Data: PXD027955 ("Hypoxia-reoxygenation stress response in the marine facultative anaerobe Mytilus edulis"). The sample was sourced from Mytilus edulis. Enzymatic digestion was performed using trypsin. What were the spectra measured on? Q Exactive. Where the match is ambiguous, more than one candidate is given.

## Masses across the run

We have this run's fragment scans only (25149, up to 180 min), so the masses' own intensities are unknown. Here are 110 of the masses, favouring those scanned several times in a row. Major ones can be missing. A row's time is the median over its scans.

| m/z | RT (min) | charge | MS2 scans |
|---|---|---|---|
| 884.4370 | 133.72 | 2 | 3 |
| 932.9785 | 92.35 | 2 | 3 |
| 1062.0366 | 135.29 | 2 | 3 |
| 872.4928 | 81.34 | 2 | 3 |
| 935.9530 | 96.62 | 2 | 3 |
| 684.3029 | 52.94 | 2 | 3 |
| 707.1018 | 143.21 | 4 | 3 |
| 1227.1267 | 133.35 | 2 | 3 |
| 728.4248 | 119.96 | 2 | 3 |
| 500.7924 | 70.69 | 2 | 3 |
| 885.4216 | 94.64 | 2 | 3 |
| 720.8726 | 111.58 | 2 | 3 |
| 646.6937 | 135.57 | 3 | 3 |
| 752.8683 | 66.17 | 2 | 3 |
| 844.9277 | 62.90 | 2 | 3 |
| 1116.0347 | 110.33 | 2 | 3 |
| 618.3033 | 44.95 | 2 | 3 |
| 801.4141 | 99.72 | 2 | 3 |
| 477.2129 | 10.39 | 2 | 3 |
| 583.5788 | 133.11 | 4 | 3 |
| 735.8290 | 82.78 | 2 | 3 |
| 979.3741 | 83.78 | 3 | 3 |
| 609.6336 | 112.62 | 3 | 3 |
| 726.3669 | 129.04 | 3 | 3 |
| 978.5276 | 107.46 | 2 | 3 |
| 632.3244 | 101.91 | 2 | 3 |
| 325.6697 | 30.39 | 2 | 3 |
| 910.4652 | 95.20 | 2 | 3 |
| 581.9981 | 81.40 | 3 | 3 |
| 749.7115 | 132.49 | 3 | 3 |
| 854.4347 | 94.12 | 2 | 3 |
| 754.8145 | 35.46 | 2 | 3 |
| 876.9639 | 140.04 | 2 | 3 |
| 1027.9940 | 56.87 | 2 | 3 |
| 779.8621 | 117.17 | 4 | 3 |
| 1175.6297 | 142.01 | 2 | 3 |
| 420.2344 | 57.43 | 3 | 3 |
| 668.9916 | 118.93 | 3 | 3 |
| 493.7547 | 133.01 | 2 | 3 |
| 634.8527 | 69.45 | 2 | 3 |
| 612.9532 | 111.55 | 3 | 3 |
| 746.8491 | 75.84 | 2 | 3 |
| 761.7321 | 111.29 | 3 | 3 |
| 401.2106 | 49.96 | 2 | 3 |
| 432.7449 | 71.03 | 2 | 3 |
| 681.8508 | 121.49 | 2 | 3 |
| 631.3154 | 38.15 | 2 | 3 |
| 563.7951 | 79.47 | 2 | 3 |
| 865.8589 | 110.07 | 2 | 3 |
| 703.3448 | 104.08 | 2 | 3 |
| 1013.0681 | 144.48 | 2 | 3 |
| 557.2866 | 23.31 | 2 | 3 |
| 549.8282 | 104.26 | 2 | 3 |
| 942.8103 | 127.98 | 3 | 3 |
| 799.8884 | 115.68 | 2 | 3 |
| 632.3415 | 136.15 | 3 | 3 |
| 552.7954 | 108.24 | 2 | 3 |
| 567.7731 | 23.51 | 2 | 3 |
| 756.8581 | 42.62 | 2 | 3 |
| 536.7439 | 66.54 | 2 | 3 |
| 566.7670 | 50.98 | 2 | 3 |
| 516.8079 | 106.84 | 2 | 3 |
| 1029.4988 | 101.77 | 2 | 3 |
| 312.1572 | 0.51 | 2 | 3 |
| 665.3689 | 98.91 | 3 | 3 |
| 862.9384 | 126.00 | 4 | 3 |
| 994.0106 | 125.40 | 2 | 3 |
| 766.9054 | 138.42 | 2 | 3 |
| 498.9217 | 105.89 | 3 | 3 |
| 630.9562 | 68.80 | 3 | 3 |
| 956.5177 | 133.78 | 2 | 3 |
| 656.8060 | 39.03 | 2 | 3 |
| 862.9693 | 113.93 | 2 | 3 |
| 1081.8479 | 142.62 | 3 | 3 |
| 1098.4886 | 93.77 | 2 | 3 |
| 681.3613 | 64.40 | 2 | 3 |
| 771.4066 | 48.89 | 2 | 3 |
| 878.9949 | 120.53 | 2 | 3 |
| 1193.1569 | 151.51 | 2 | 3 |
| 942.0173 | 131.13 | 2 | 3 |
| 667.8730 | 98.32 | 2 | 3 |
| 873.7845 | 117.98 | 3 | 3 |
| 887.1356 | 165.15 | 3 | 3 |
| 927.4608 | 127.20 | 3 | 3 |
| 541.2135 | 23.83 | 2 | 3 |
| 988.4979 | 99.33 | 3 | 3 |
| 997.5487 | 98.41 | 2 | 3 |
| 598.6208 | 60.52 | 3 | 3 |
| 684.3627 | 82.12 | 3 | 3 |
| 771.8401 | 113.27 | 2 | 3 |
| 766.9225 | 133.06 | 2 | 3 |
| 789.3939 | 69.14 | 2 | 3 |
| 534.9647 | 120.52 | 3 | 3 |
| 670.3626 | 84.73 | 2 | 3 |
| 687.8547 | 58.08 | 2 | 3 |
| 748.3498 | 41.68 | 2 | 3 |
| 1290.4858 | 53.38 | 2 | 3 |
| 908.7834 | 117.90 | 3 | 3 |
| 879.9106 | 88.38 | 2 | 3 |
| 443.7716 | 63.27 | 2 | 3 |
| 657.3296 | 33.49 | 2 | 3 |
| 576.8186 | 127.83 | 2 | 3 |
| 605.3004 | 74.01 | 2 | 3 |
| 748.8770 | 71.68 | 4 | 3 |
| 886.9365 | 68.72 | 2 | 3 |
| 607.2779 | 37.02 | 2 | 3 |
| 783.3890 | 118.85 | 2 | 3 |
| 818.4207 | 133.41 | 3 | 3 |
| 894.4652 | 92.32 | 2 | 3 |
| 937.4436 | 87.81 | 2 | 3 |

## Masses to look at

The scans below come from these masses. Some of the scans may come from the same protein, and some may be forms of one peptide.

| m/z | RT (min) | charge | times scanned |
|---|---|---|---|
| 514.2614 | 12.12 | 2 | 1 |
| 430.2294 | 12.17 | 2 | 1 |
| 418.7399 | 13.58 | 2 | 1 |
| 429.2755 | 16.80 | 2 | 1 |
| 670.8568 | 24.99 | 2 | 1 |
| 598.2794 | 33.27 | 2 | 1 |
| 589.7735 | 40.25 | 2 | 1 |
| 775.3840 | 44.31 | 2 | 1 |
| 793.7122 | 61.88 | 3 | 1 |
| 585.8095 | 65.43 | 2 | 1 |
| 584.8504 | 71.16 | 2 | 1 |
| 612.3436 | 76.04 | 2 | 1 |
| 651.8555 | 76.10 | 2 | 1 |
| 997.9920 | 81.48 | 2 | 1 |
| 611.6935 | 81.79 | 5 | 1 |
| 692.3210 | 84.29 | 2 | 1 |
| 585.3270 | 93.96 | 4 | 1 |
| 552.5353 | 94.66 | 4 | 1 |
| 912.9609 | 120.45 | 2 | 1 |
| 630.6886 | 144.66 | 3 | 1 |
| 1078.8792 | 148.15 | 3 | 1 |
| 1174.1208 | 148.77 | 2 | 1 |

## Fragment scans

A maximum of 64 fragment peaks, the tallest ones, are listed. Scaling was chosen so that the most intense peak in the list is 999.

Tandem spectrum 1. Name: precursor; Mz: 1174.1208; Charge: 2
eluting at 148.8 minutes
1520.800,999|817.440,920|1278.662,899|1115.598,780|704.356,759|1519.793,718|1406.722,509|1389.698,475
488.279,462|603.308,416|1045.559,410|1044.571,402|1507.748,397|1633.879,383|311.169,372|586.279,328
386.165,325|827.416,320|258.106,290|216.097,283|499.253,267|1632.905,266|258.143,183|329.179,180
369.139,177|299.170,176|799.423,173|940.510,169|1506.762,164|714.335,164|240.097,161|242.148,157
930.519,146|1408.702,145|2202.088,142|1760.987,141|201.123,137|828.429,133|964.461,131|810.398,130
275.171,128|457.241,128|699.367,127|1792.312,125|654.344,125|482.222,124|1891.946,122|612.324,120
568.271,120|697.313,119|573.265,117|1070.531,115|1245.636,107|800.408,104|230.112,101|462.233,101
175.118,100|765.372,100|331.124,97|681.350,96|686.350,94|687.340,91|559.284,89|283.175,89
Interpreted peaks:
y2 +QK: 275.171
y4 +NV: 488.279
y5 +D: 603.308
y6 +T: 704.356
y7 +L: 817.440
y8 +I: 930.519
y9 +N: 1044.571
y10 +A: 1115.598
y11 +Y: 1278.662
y12 +Q: 1406.722
y13 +L: 1519.793
y14 +I: 1632.905
b3 +GAS: 216.097
b4 +I: 329.179
b5 +Q: 457.241
b6 +E: 586.279
b7 +Q: 714.335
b8 +I: 827.416
b9 +L: 940.510
y2-NH3: 258.143
y6-H2O: 686.350
y6-NH3: 687.340
y7-H2O: 799.423
y7-NH3: 800.408
y12-NH3: 1389.698
b4-H2O: 311.169
b6-H2O: 568.271
b7-NH3: 697.313
b8-NH3: 810.398
int SI: 201.123
int QE-CO: 230.112
int QE-H2O: 240.097
int IQ: 242.148
int QE: 258.106
int ANI: 299.170
int TDN: 331.124
int QEQ: 386.165
int YANI: 462.233
int IQEQ: 499.253
y13 iso1: 1520.800
Sequence: GASIQEQILQYANILTDNVQK with an M+1 precursor (99%)
Protein: Signal recognition particle receptor subunit beta (MEDL_28943, A0A8S3S250)

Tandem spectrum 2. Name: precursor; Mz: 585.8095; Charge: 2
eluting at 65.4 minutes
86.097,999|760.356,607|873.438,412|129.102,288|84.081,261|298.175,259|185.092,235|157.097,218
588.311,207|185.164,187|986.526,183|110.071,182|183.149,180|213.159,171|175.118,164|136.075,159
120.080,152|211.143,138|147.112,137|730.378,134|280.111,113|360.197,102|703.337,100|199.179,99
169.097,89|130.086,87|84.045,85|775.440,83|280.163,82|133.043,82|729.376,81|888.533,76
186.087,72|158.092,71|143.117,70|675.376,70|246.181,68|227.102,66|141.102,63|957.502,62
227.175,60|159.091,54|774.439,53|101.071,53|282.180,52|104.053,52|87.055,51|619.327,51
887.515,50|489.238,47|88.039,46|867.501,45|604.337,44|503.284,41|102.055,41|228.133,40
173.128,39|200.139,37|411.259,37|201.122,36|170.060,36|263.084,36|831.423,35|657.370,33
Interpreted peaks:
y1 +R: 175.118
y3 +GQ: 360.197
y4 +E: 489.238
y5 +V: 588.311
y6 +D: 703.337
y7 +G: 760.356
y8 +L: 873.438
y9 +L: 986.526
b2 +SP: 185.092
b3 +L: 298.175
b4 +L: 411.259
y1-NH3: 158.092
b3-H2O: 280.163
a2: 157.097
int PL-CO: 183.149
int GQ: 186.087
int LL-CO: 199.179
int PL: 211.143
int LL: 227.175
imm(E-H2O): 84.045
imm(L/I): 86.097
imm(D): 88.039
imm(Q): 101.071
imm(E): 102.055
Sequence: SPLLGDVEGQR (99%)
Protein: STARD3 (MEDL_2537, A0A8S3PTJ2)

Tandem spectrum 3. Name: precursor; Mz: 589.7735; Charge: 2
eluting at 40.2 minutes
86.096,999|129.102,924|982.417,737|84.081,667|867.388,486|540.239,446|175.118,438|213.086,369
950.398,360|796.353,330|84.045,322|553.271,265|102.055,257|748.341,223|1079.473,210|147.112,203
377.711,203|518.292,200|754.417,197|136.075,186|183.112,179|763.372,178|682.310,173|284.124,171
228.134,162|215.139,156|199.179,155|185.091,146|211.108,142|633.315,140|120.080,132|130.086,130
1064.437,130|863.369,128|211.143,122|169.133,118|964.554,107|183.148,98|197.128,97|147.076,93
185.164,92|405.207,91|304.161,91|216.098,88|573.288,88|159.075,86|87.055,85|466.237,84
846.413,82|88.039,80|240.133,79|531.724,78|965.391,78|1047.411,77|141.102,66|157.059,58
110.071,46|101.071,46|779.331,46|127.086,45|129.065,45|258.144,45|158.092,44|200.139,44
Interpreted peaks:
y1 +R: 175.118
y4 +SGF: 466.237
y5 +S: 553.271
y6 +E: 682.310
y7 +N: 796.353
y8 +A: 867.388
y9 +D: 982.417
y10 +P: 1079.473
y10²⁺: 540.239
b2 +VP: 197.128
y1-NH3: 158.092
y7-NH3: 779.331
y9-NH3: 965.391
y10-NH3²⁺: 531.724
a2: 169.133
int PDA: 284.124
imm(E-H2O): 84.045
imm(N): 87.055
imm(D): 88.039
imm(E): 102.055
imm(F): 120.080
Sequence: VPDANESSGFR (99%)
Protein: SLC8A (MEDL_51639, A0A8S3U1S0)

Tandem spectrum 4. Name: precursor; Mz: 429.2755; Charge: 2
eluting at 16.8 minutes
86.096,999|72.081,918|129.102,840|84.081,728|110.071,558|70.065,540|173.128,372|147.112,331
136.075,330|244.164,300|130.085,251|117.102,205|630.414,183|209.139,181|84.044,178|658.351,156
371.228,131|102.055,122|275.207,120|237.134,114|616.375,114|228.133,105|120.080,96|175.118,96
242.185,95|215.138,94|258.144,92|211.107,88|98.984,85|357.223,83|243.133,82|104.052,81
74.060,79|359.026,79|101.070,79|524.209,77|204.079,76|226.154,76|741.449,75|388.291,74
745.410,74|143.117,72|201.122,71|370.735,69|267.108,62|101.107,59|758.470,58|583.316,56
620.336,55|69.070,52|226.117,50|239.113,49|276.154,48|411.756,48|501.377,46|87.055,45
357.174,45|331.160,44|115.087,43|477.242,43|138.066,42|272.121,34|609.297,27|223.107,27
Interpreted peaks:
y1 +K: 147.112
y2 +K: 275.207
y3 +L: 388.291
y4 +I: 501.377
y5 +E: 630.414
y6 +Q: 758.470
b2 +VQ: 228.133
b3 +E: 357.174
y1-H2O: 129.102
y1-NH3: 130.085
y6-NH3: 741.449
y6-H2O²⁺: 370.735
y6-NH3²⁺: 371.228
b2-NH3: 211.107
imm(V): 72.081
imm(E-H2O): 84.044
imm(K-NH3): 84.081
imm(L/I): 86.096
imm(Q): 101.070
imm(K): 101.107
imm(E): 102.055
Sequence: VQEILKK (98%)
Protein: Hypoxia up-regulated protein 1 (MEDL_67483, A0A8S3VM98)

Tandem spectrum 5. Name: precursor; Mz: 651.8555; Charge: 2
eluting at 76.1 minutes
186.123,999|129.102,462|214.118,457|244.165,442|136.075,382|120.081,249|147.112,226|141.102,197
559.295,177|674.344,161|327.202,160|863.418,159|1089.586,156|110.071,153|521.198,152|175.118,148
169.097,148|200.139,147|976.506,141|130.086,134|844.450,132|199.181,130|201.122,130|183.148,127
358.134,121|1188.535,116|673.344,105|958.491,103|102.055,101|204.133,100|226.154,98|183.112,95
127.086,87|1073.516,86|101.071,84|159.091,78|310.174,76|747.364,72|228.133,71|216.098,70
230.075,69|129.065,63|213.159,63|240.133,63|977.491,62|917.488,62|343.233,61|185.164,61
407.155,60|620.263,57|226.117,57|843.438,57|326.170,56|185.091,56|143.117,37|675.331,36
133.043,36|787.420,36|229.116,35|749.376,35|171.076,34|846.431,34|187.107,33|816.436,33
Interpreted peaks:
y1 +K: 147.112
y2 +P: 244.165
y3 +V: 343.233
y6 +DQY: 749.376
y7 +N: 863.418
y8 +L: 976.506
y9 +L: 1089.586
b2 +NV: 214.118
b3 +L: 327.202
y1-H2O: 129.102
y1-NH3: 130.086
y2-H2O: 226.154
y8-H2O: 958.491
b3-NH3: 310.174
a2: 186.123
int VL-CO: 185.164
int LN-CO: 200.139
int VL: 213.159
int LN: 228.133
int ND: 230.075
int NDQ: 358.134
int DQY: 407.155
int NDQY: 521.198
imm(Q): 101.071
imm(Y): 136.075
Sequence: NVLLNDQYVPK (99%)
Protein: CSK (MEDL_34443, A0A8S3SHB1)

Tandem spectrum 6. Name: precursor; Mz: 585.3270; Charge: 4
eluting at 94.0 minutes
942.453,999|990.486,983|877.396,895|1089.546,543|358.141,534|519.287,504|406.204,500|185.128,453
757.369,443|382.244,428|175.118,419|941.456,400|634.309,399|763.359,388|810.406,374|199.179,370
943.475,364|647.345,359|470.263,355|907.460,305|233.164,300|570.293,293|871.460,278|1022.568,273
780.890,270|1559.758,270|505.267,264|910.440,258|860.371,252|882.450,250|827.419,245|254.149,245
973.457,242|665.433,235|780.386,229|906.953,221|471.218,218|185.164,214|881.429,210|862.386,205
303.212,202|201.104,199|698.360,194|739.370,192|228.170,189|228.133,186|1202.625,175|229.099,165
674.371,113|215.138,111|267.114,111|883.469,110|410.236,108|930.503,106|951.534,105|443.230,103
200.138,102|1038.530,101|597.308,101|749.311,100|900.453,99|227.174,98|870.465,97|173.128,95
Interpreted peaks:
y2 +RK: 303.212
y4 +SD: 505.267
y5 +E: 634.309
y6 +E: 763.359
y7 +N: 877.396
y8 +L: 990.486
y9 +V: 1089.546
y10 +I: 1202.625
y13 +PME: 1559.758
y13²⁺: 780.386
y16²⁺ +PGV: 906.953
b2 +IA: 185.128
y7-NH3: 860.371
y8-NH3: 973.457
b18-H2O²⁺: 951.534
int PGV: 254.149
int PME: 358.141
int VKPG: 382.244
int PMEIV: 570.293
y13²⁺ iso1: 780.890
y16²⁺ iso1: 907.460
Sequence: IAIVKPGVPMEIVLNEESDRK with an M+1 precursor (99%)
Protein: Hypoxia up-regulated protein 1 (MEDL_67483, A0A8S3VM98)

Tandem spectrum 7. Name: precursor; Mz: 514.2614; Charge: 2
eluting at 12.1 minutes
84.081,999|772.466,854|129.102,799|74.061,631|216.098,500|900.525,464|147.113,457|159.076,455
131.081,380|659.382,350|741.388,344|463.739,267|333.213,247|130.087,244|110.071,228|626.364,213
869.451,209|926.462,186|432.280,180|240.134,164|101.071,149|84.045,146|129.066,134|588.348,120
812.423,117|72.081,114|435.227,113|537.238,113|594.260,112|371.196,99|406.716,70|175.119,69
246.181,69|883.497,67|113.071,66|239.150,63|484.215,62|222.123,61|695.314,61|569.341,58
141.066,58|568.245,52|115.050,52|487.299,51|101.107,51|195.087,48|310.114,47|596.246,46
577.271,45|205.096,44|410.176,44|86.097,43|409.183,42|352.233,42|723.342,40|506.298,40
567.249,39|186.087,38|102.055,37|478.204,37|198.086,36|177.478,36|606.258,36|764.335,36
Interpreted peaks:
y1 +K: 147.113
y2 +V: 246.181
y3 +S: 333.213
y4 +V: 432.280
y5 +H: 569.341
y6 +G: 626.364
y7 +D: 741.388
y7²⁺: 371.196
y8 +A: 812.423
y8²⁺: 406.716
y9 +G: 869.451
y9²⁺: 435.227
y10 +G: 926.462
y10²⁺: 463.739
b2 +TG: 159.076
b3 +G: 216.098
b7: 596.246
b8 +V: 695.314
y1-H2O: 129.102
y1-NH3: 130.087
b2-H2O: 141.066
b3-H2O: 198.086
b9-H2O: 764.335
a1: 74.061
a2: 131.081
a7: 568.245
int GA-CO: 101.071
int GG: 115.050
int GA: 129.066
int GGA: 186.087
int GH: 195.087
int DGH: 310.114
int DGHV: 409.183
imm(V): 72.081
imm(K-NH3): 84.081
imm(K): 101.107
imm(H): 110.071
Sequence: TGGADGHVSVK (99%)
Protein: SLC8A (MEDL_51639, A0A8S3U1S0)

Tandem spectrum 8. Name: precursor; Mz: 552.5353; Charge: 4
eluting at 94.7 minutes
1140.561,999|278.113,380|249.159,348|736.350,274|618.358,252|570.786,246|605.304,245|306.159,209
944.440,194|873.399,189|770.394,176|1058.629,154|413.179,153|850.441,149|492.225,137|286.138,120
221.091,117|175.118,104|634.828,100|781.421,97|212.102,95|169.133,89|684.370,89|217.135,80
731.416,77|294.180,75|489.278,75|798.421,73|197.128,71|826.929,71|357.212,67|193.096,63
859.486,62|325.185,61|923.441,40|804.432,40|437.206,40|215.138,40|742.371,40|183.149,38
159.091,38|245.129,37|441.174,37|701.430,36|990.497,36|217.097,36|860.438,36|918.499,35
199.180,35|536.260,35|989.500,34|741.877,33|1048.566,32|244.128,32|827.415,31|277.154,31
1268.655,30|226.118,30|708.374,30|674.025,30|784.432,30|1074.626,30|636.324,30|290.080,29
Interpreted peaks:
y1 +R: 175.118
y2 +M: 306.159
y4 +GE: 492.225
y5 +I: 605.304
y6 +M: 736.350
y7 +H: 873.399
y7²⁺: 437.206
y8 +A: 944.440
y10 +PV: 1140.561
y10²⁺: 570.786
y11 +K: 1268.655
y11²⁺: 634.828
y12²⁺ +V: 684.370
y13²⁺ +D: 741.877
y14²⁺ +G: 770.394
y15²⁺ +I: 826.929
b2 +IY: 277.154
a2: 249.159
int PV-CO: 169.133
int YG-CO: 193.096
int PV: 197.128
int MI-CO: 217.135
int YG: 221.091
int MI: 245.129
int YGG: 278.113
int IGD: 286.138
int YGGY: 441.174
int PVAHM: 536.260
Sequence: IYGGYIGDVKPVAHMIGEMR with an M+1 precursor (99%)
Protein: THD domain-containing protein (MEDL_58070, A0A8S3UIX5)

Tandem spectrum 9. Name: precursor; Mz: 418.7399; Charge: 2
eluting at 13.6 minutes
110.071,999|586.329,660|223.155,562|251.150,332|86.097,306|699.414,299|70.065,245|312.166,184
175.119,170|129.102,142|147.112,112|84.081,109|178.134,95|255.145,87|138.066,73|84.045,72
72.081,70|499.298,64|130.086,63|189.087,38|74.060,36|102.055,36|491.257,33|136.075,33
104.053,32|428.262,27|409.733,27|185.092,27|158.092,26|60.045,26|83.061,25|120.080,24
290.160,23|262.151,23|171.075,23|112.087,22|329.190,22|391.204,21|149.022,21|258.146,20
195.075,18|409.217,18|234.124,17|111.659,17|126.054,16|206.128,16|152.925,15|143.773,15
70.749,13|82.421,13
Interpreted peaks:
y1 +R: 175.119
y3 +GP: 329.190
y4 +V: 428.262
y5 +A: 499.298
y6 +S: 586.329
y7 +L: 699.414
b2 +HL: 251.150
b4 +SA: 409.217
y1-NH3: 158.092
y2-NH3: 255.145
y3-NH3: 312.166
b4-H2O: 391.204
a2: 223.155
prec-H2O²⁺: 409.733
int SAV: 258.146
imm(S): 60.045
imm(P): 70.065
imm(V): 72.081
imm(L/I): 86.097
imm(H): 110.071
imm(R-NH3): 112.087
Sequence: HLSAVGPR (99%)
Protein: 1-phosphatidylinositol 4-kinase (MEDL_59695, A0A8S3UPF6)

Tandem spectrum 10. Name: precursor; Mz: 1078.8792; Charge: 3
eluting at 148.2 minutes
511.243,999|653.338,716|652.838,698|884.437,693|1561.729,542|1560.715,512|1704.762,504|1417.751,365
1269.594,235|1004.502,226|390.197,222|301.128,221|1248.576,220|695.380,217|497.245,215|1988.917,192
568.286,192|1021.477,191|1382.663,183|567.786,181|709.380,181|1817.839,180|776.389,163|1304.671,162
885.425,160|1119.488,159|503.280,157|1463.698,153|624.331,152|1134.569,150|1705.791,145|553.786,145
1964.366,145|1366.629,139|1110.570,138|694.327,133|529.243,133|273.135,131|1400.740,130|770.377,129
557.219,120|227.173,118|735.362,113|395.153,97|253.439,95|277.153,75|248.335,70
Interpreted peaks:
y3 +NEK: 390.197
y4 +I: 503.280
y6 +C[+57.0215]I: 776.389
y8 +LD: 1004.502
y10 +ED: 1248.576
y13 +PSQ: 1560.715
y15 +GS: 1704.762
y16 +L: 1817.839
b2 +HY: 301.128
b4 +LD: 529.243
b6 +QL: 770.377
b8 +NH: 1021.477
b8²⁺: 511.243
b9 +I: 1134.569
b9²⁺: 567.786
b10²⁺ +L: 624.331
b11 +G: 1304.671
b11²⁺: 652.838
b12 +I: 1417.751
b12²⁺: 709.380
b12-NH3: 1400.740
a2: 273.135
int IL: 227.173
int YL: 277.153
int PSQED: 557.219
b9²⁺ iso1: 568.286
b11²⁺ iso1: 653.338
y13 iso1: 1561.729
Sequence: HYLDQLNHILGILGSPSQEDLDC[+57.0215]IINEK (99%)
Protein: mitogen-activated protein kinase (MEDL_31074, A0A8S3S6B0)

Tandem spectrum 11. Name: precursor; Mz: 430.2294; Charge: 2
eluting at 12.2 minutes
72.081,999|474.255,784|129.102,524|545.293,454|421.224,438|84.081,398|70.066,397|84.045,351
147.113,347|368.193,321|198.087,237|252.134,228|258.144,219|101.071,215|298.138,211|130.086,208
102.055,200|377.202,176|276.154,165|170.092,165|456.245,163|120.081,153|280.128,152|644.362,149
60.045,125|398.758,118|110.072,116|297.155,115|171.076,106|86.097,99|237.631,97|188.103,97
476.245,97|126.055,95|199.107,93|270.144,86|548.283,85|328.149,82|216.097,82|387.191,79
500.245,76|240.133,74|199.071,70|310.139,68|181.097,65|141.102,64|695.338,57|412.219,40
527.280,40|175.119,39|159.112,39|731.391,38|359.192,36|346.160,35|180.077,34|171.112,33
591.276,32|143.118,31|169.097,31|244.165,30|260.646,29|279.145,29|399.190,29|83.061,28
Interpreted peaks:
y1 +K: 147.113
y2 +E: 276.154
y3 +T: 377.202
y4 +P: 474.255
y4²⁺: 237.631
y5 +A: 545.293
y6 +V: 644.362
y7 +S: 731.391
b2 +QS: 216.097
y1-H2O: 129.102
y1-NH3: 130.086
y2-H2O: 258.144
y3-H2O: 359.192
y4-H2O: 456.245
y5-H2O: 527.280
b2-H2O: 198.087
b2-NH3: 199.071
b3-H2O: 297.155
b3-NH3: 298.138
b4-H2O: 368.193
b7-H2O: 695.338
a1: 101.071
a2: 188.103
prec-H2O²⁺: 421.224
int AP-CO: 141.102
int VA-CO: 143.118
int AP: 169.097
int VA: 171.112
int PT-H2O: 181.097
int PT: 199.107
int APT-H2O: 252.134
int APT: 270.144
int PTE-H2O: 310.139
int PTE: 328.149
imm(S): 60.045
imm(P): 70.066
imm(V): 72.081
imm(E-H2O): 84.045
imm(K-NH3): 84.081
imm(E): 102.055
Sequence: QSVAPTEK (99%)
Protein: THD domain-containing protein (MEDL_58070, A0A8S3UIX5)

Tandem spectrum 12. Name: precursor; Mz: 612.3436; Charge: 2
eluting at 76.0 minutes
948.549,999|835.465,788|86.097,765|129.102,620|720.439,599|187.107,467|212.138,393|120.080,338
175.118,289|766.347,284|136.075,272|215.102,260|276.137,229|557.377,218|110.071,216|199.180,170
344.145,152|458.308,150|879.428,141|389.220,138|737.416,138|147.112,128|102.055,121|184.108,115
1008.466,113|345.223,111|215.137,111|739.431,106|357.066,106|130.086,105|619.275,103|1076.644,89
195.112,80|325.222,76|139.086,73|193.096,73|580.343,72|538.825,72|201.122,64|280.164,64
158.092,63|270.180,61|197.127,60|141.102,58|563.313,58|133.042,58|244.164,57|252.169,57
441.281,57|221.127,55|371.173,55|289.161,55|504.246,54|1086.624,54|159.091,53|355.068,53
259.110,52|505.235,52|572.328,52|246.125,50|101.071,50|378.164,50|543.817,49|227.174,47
Interpreted peaks:
y1 +R: 175.118
y3 +GL: 345.223
y4 +L: 458.308
y5 +V: 557.377
y6 +Y: 720.439
y7 +D: 835.465
y8 +L: 948.549
y9 +K: 1076.644
y9²⁺: 538.825
b2 +M[+15.9949]K: 276.137
b3 +L: 389.220
b4 +D: 504.246
y1-NH3: 158.092
y4-NH3: 441.281
b2-CH4SO: 212.138
b2-NH3: 259.110
b3-CH4SO: 325.222
prec-CH4SO²⁺: 580.343
int VLG: 270.180
int DYV: 378.164
imm(L/I): 86.097
imm(Y): 136.075
Sequence: M[+15.9949]KLDYVLGLR (99%)
Protein: Small ribosomal subunit protein uS4 (MEDL_34606, A0A8S3SK82)

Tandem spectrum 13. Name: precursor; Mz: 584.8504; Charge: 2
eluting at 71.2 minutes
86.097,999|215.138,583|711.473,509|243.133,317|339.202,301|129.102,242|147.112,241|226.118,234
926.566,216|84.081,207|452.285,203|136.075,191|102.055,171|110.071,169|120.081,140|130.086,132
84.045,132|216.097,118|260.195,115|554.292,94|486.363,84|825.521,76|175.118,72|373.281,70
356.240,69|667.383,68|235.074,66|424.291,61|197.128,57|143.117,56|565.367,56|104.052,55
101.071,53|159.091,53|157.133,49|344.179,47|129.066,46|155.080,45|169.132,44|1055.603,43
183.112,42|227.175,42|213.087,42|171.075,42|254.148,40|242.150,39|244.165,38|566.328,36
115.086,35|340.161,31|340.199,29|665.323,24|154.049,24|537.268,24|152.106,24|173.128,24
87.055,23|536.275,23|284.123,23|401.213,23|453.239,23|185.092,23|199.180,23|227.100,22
Interpreted peaks:
y1 +K: 147.112
y2 +I: 260.195
y3 +I: 373.281
y4 +L: 486.363
y6 +PQ: 711.473
y6²⁺: 356.240
y7 +N: 825.521
y8 +T: 926.566
y9 +E: 1055.603
b2 +LE: 243.133
b3 +T: 344.179
y1-H2O: 129.102
y1-NH3: 130.086
b5-H2O: 537.268
b6-H2O: 665.323
a2: 215.138
int LI-CO: 199.180
int TN: 216.097
int PQ: 226.118
int LI: 227.175
int QL: 242.150
int PQL: 339.202
int NPQ: 340.161
int PQLI: 452.285
int PQLII: 565.367
imm(E-H2O): 84.045
imm(K-NH3): 84.081
imm(L/I): 86.097
imm(N): 87.055
imm(Q): 101.071
imm(E): 102.055
Sequence: LETNPQLIIK (99%)
Protein: Hypoxia up-regulated protein 1 (MEDL_67483, A0A8S3VM98)

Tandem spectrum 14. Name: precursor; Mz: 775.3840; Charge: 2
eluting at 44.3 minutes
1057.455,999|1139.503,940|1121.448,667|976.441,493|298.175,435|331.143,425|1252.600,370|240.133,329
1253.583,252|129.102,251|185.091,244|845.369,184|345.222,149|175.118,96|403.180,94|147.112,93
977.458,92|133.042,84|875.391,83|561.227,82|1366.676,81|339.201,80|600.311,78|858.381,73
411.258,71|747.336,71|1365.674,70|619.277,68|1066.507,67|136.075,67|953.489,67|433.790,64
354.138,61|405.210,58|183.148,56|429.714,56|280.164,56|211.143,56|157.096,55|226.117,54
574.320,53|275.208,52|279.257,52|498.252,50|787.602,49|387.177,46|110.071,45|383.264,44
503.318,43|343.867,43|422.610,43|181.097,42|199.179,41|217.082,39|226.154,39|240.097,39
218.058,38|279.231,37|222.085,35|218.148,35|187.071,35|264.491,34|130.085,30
Interpreted peaks:
y1 +R: 175.118
y6: 619.277
y7 +Q: 747.336
y8 +Q: 875.391
y9 +T: 976.441
y10 +Y: 1139.503
y12 +II: 1365.674
b2 +SP: 185.091
b3 +I: 298.175
b4 +I: 411.258
b5 +Y: 574.320
b3-H2O: 280.164
a2: 157.096
a4: 383.264
imm(Y): 136.075
y12 iso1: 1366.676
Sequence: SPIIYTQQNSGGER (99%)
Protein: LPP (MEDL_60952, A0A8S3UU64)

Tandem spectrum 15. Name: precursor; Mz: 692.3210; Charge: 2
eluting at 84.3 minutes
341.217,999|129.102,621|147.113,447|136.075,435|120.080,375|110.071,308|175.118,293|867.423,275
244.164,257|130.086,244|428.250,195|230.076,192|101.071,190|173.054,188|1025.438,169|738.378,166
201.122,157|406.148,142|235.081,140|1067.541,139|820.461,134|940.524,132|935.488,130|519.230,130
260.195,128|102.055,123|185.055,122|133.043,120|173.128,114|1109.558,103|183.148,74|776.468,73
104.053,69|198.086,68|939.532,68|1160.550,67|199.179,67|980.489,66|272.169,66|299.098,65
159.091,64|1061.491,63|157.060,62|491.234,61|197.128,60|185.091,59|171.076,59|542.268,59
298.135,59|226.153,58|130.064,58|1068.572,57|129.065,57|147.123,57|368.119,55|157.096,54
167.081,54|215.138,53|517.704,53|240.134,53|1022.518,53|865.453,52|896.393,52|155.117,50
Interpreted peaks:
y1 +K: 147.113
y2 +P: 244.164
y3 +P: 341.217
y4 +S: 428.250
y6 +FY: 738.378
y7 +E: 867.423
y9 +SL: 1067.541
b2 +DG: 173.054
b3 +G: 230.076
y1-H2O: 129.102
y1-NH3: 130.086
y2-H2O: 226.153
b4-H2O: 299.098
int SP-CO: 157.096
int SP-H2O: 167.081
int SL-CO: 173.128
int SP: 185.091
int SL: 201.122
imm(E): 102.055
imm(F): 120.080
imm(Y): 136.075
Sequence: DGGSSLEFYSPPK (90%)
Protein: SH2B adapter protein 1,SH2B adapter protein 3 (MEDL_36598, A0A8S3SY93)

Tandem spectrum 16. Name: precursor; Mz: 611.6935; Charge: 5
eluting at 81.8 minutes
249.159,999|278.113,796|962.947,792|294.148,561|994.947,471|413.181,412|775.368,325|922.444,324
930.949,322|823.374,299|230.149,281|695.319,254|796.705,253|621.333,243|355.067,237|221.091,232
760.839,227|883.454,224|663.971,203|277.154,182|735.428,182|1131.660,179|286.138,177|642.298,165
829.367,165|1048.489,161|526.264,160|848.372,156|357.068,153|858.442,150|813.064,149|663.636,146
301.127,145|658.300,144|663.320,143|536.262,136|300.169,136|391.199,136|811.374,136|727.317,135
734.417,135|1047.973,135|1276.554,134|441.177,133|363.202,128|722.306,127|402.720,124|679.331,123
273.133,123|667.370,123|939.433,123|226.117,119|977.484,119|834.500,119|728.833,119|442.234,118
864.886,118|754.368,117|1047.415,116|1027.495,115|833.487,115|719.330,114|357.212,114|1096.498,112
Interpreted peaks:
y2 +M[+15.9949]K: 294.148
y6: 722.306
y12²⁺: 727.317
y17²⁺: 994.947
y17³⁺: 663.636
y21³⁺: 796.705
b2 +IY: 277.154
b4 +GG: 391.199
b13²⁺: 667.370
y2-CH4SO: 230.149
y6-CH4SO: 658.300
y11-CH4SO: 1276.554
y12-CH4SO²⁺: 695.319
y17-CH4SO²⁺: 962.947
a2: 249.159
a4: 363.202
int YGG: 278.113
int IGD: 286.138
int YGGY: 441.177
int PVAHM: 536.262
y17³⁺ iso1: 663.971
Sequence: IYGGYIGDVKPVAHMIGEM[+15.9949]REPSEDM[+15.9949]K (45%); or IYGGYIGDVKPVAHM[+15.9949]IGEMREPSEDM[+15.9949]K (40%)
Protein: THD domain-containing protein (MEDL_58070, A0A8S3UIX5)

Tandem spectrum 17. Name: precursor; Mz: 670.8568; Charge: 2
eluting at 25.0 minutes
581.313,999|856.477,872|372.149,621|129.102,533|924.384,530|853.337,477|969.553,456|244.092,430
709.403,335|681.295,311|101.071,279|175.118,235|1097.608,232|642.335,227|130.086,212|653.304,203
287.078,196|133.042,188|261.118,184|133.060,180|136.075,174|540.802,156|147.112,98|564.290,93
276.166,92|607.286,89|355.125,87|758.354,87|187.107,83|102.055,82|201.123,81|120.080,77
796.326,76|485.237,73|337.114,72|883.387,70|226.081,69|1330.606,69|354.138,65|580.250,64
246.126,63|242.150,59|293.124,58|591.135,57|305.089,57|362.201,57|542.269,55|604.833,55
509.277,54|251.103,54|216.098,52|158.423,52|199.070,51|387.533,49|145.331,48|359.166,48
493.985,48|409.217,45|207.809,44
Interpreted peaks:
y1 +R: 175.118
y2 +T: 276.166
y5 +PAH: 581.313
y6 +K: 709.403
y7 +F: 856.477
y8 +I: 969.553
y9 +Q: 1097.608
b2 +DQ: 244.092
b3 +Q: 372.149
b4 +I: 485.237
y5-NH3: 564.290
y9-NH3²⁺: 540.802
y10-NH3²⁺: 604.833
b2-H2O: 226.081
b3-H2O: 354.138
b3-NH3: 355.125
a2: 216.098
int QI: 242.150
imm(Q): 101.071
imm(F): 120.080
Sequence: DQQIFKPAHTR (99%)
Protein: Phosphoinositide phospholipase C (MEDL_26753, A0A8S3RT83)

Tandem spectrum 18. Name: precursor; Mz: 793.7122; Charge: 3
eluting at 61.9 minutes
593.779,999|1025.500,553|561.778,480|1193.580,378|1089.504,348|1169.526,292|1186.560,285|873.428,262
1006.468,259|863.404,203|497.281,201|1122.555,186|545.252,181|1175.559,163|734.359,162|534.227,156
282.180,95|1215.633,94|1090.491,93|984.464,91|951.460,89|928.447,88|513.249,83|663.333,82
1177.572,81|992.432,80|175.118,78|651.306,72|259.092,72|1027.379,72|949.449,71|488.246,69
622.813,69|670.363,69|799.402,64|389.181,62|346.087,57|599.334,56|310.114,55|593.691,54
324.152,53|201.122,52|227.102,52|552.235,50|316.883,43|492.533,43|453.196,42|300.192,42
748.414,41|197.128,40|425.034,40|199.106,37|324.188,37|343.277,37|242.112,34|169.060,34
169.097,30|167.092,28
Interpreted peaks:
y1 +R: 175.118
y6: 663.333
y7 +A: 734.359
y8 +E: 863.404
y9 +E: 992.432
y10 +P: 1089.504
y10²⁺: 545.252
y11 +P: 1186.560
y11²⁺: 593.779
b5: 552.235
b6 +V: 651.306
b11: 1193.580
y7-CH4SO: 670.363
y8-CH4SO: 799.402
y9-CH4SO: 928.447
y10-CH4SO: 1025.500
y11-CH4SO: 1122.555
y11-NH3: 1169.526
y11-CH4SO²⁺: 561.778
b5-H2O: 534.227
b11-H2O: 1175.559
b18-H2O²⁺: 949.449
int PE-CO: 199.106
int PE: 227.102
int EE: 259.092
int GHD: 310.114
int PPEE: 453.196
Sequence: ELGHDVKDEGLPPEEAAQM[+15.9949]AAR (90%)
Protein: SLC8A (MEDL_51639, A0A8S3U1S0)

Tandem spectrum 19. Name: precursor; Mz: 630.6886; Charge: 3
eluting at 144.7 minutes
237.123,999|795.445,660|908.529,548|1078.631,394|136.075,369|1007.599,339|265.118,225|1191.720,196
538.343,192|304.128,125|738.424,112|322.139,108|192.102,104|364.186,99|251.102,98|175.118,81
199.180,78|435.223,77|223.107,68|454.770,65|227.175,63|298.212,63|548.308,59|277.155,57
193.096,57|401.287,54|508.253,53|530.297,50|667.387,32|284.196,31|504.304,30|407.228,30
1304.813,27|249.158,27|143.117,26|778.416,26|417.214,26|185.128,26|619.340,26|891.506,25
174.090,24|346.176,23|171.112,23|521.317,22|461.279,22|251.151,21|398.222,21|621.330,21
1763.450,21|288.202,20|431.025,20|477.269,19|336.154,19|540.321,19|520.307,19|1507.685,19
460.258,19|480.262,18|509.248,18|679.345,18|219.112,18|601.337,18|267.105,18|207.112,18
Interpreted peaks:
y1 +R: 175.118
y2 +L: 288.202
y3 +L: 401.287
y4 +H: 538.343
y5 +E: 667.387
y6 +A: 738.424
y7 +G: 795.445
y7²⁺: 398.222
y8 +L: 908.529
y8²⁺: 454.770
y9 +V: 1007.599
y9²⁺: 504.304
y10 +A: 1078.631
y11 +L: 1191.720
y12 +L: 1304.813
b2 +TY: 265.118
b3 +A: 336.154
y4-NH3: 521.317
y7-NH3: 778.416
y8-NH3: 891.506
a2: 237.123
int AV-CO: 143.117
int AV: 171.112
int LA: 185.128
int LL-CO: 199.180
int SY-CO: 223.107
int LL: 227.175
int YL-CO: 249.158
int SY: 251.102
int HL: 251.151
int YL: 277.155
int LAV: 284.196
int LLA: 298.212
int YAS-H2O: 304.128
int YAS: 322.139
int SYL-H2O: 346.176
int SYL: 364.186
int ASYL: 435.223
int SYLL: 477.269
imm(Y): 136.075
Sequence: TYASYLLAVLGAEHLLR (99%)
Protein: Ubiquinone biosynthesis O-methyltransferase, mitochondrial (MEDL_53020, A0A8S3UE40)

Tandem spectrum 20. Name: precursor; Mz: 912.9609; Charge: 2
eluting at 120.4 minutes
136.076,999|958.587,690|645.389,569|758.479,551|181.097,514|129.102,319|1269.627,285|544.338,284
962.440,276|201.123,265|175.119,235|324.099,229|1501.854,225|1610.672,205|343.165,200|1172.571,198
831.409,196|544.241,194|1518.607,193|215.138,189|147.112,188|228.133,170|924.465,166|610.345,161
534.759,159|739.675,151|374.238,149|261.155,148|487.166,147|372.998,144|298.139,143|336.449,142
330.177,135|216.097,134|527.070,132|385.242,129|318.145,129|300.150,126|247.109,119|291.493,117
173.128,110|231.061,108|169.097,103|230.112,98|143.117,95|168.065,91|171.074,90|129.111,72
Interpreted peaks:
y1 +K: 147.112
y2 +N: 261.155
y3 +L: 374.238
y5 +GL: 544.338
y6 +T: 645.389
y7 +L: 758.479
y9 +SI: 958.587
b2 +YC[+57.0215]: 324.099
y1-H2O: 129.102
int ILTG: 385.242
imm(Y): 136.076
Sequence: YC[+57.0215]SNDQVSILTGLLNK (99%)
Protein: 1-phosphatidylinositol 4-kinase (MEDL_59695, A0A8S3UPF6)

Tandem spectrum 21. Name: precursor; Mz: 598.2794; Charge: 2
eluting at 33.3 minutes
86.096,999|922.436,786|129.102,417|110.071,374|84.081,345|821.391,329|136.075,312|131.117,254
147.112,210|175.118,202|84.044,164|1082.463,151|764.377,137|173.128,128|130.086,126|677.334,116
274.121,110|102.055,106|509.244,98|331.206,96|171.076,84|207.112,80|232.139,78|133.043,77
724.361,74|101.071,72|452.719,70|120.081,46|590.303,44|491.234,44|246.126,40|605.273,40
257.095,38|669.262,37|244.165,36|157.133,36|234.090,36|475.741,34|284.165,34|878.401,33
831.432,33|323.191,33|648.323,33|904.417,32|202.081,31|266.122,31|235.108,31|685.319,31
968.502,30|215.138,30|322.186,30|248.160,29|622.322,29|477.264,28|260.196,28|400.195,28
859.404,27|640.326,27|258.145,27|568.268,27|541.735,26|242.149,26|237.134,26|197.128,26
Interpreted peaks:
y1 +R: 175.118
y2 +G: 232.139
y3 +V: 331.206
y5 +C[+57.0215]V: 590.303
y6 +S: 677.334
y7 +S: 764.377
y8 +G: 821.391
y9 +T: 922.436
y10 +C[+57.0215]: 1082.463
y10²⁺: 541.735
b2 +IC[+57.0215]: 274.121
y9-H2O: 904.417
y9-H2O²⁺: 452.719
a2: 246.126
imm(L/I): 86.096
imm(C(cam)): 133.043
Sequence: IC[+57.0215]TGSSC[+57.0215]VVGR (99%)
Protein: TGM1 (MEDL_25319, A0A8S3RWN7)

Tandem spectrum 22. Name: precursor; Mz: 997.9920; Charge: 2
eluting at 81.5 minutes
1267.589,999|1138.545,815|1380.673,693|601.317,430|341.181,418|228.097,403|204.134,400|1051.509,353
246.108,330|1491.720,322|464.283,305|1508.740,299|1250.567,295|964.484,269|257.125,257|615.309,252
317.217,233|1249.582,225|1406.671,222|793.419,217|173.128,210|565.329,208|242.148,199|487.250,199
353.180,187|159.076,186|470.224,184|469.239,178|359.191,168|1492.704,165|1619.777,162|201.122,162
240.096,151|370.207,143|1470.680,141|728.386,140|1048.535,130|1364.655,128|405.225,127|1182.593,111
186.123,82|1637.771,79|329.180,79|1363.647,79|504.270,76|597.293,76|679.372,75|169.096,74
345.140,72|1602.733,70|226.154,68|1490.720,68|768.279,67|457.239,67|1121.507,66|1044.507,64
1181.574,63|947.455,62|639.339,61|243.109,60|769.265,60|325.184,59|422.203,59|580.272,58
Interpreted peaks:
y2 +GK: 204.134
y3 +L: 317.217
y4 +F: 464.283
y5 +T: 565.329
y6 +N: 679.372
y7 +N: 793.419
y9 +GN: 964.484
y10 +S: 1051.509
y11 +S: 1138.545
y12 +E: 1267.589
y13 +I: 1380.673
y14 +Q: 1508.740
b2 +SA: 159.076
b3 +S: 246.108
b4 +L: 359.191
b5 +Q: 487.250
b6 +Q: 615.309
b7 +I: 728.386
y2-H2O: 186.123
y9-NH3: 947.455
y11-NH3: 1121.507
y12-H2O: 1249.582
y12-NH3: 1250.567
y13-NH3: 1363.647
y14-H2O: 1490.720
y14-NH3: 1491.720
y15-NH3: 1619.777
b3-H2O: 228.097
b4-H2O: 341.181
b5-H2O: 469.239
b5-NH3: 470.224
b6-H2O: 597.293
int SL-CO: 173.128
int SL: 201.122
int LQ: 242.148
int QQ: 257.125
int SLQ: 329.180
int LQQ: 370.207
int SLQQ: 457.239
y13-NH3 iso1: 1364.655
Sequence: SASLQQIESSGNNNTFLGK (99%)
Protein: Signal recognition particle receptor subunit beta (MEDL_28943, A0A8S3S250)

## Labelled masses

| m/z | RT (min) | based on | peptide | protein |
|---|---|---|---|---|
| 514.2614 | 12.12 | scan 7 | TGGADGHVSVK | SLC8A (A0A8S3U1S0) |
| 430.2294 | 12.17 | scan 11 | QSVAPTEK | THD domain-containing protein (A0A8S3UIX5) |
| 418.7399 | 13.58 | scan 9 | HLSAVGPR | 1-phosphatidylinositol 4-kinase (A0A8S3UPF6) |
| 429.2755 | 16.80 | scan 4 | VQEILKK | Hypoxia up-regulated protein 1 (A0A8S3VM98) |
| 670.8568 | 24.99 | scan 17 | DQQIFKPAHTR | Phosphoinositide phospholipase C (A0A8S3RT83) |
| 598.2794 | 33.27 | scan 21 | IC[+57.0215]TGSSC[+57.0215]VVGR | TGM1 (A0A8S3RWN7) |
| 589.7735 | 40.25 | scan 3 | VPDANESSGFR | SLC8A (A0A8S3U1S0) |
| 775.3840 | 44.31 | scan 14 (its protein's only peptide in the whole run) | SPIIYTQQNSGGER | LPP (A0A8S3UU64) (rests on one peptide) |
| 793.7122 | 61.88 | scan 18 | ELGHDVKDEGLPPEEAAQM[+15.9949]AAR | SLC8A (A0A8S3U1S0) |
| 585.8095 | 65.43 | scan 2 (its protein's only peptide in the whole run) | SPLLGDVEGQR | STARD3 (A0A8S3PTJ2) (rests on one peptide) |
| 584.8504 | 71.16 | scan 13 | LETNPQLIIK | Hypoxia up-regulated protein 1 (A0A8S3VM98) |
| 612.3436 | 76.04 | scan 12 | M[+15.9949]KLDYVLGLR | Small ribosomal subunit protein uS4 (A0A8S3SK82) |
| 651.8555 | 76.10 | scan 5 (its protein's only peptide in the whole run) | NVLLNDQYVPK | CSK (A0A8S3SHB1) (rests on one peptide) |
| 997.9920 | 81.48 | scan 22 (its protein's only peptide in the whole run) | SASLQQIESSGNNNTFLGK | Signal recognition particle receptor subunit beta (A0A8S3S250) (rests on one peptide) |
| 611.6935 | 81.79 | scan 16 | IYGGYIGDVKPVAHMIGEM[+15.9949]REPSEDM[+15.9949]K (site uncertain) | THD domain-containing protein (A0A8S3UIX5) |
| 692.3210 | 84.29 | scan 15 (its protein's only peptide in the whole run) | DGGSSLEFYSPPK | SH2B adapter protein 1,SH2B adapter protein 3 (A0A8S3SY93) (rests on one peptide) |
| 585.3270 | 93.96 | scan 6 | IAIVKPGVPMEIVLNEESDRK with an M+1 precursor | Hypoxia up-regulated protein 1 (A0A8S3VM98) |
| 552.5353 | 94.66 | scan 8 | IYGGYIGDVKPVAHMIGEMR with an M+1 precursor | THD domain-containing protein (A0A8S3UIX5) |
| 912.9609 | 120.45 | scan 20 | YC[+57.0215]SNDQVSILTGLLNK | 1-phosphatidylinositol 4-kinase (A0A8S3UPF6) |
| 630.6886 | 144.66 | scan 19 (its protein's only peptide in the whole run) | TYASYLLAVLGAEHLLR | Ubiquinone biosynthesis O-methyltransferase, mitochondrial (A0A8S3UE40) (rests on one peptide) |
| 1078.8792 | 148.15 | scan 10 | HYLDQLNHILGILGSPSQEDLDC[+57.0215]IINEK | mitogen-activated protein kinase (A0A8S3S6B0) |
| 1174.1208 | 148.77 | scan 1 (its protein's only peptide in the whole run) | GASIQEQILQYANILTDNVQK with an M+1 precursor | Signal recognition particle receptor subunit beta (A0A8S3S250) (rests on one peptide) |

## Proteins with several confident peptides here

- Scans 1 and 22: 2 peptides of Signal recognition particle receptor subunit beta (MEDL_28943, A0A8S3S250). These scans cover residues 2-22 and 193-211 of its 255 residues.
- Scans 3, 7 and 18: 3 peptides of SLC8A (MEDL_51639, A0A8S3U1S0). These scans cover residues 31-41, 223-244 and 455-465 of its 762 residues.
- Scans 4, 6 and 13: 3 peptides of Hypoxia up-regulated protein 1 (MEDL_67483, A0A8S3VM98). These scans cover residues 37-57, 219-228 and 356-362 of its 913 residues.
- Scans 8, 11 and 16: 3 peptides of THD domain-containing protein (MEDL_58070, A0A8S3UIX5). These scans cover residues 64-90 and 143-150 of its 227 residues.
- Scans 9 and 20: 2 peptides of 1-phosphatidylinositol 4-kinase (MEDL_59695, A0A8S3UPF6). These scans cover residues 288-303 and 319-326 of its 1075 residues.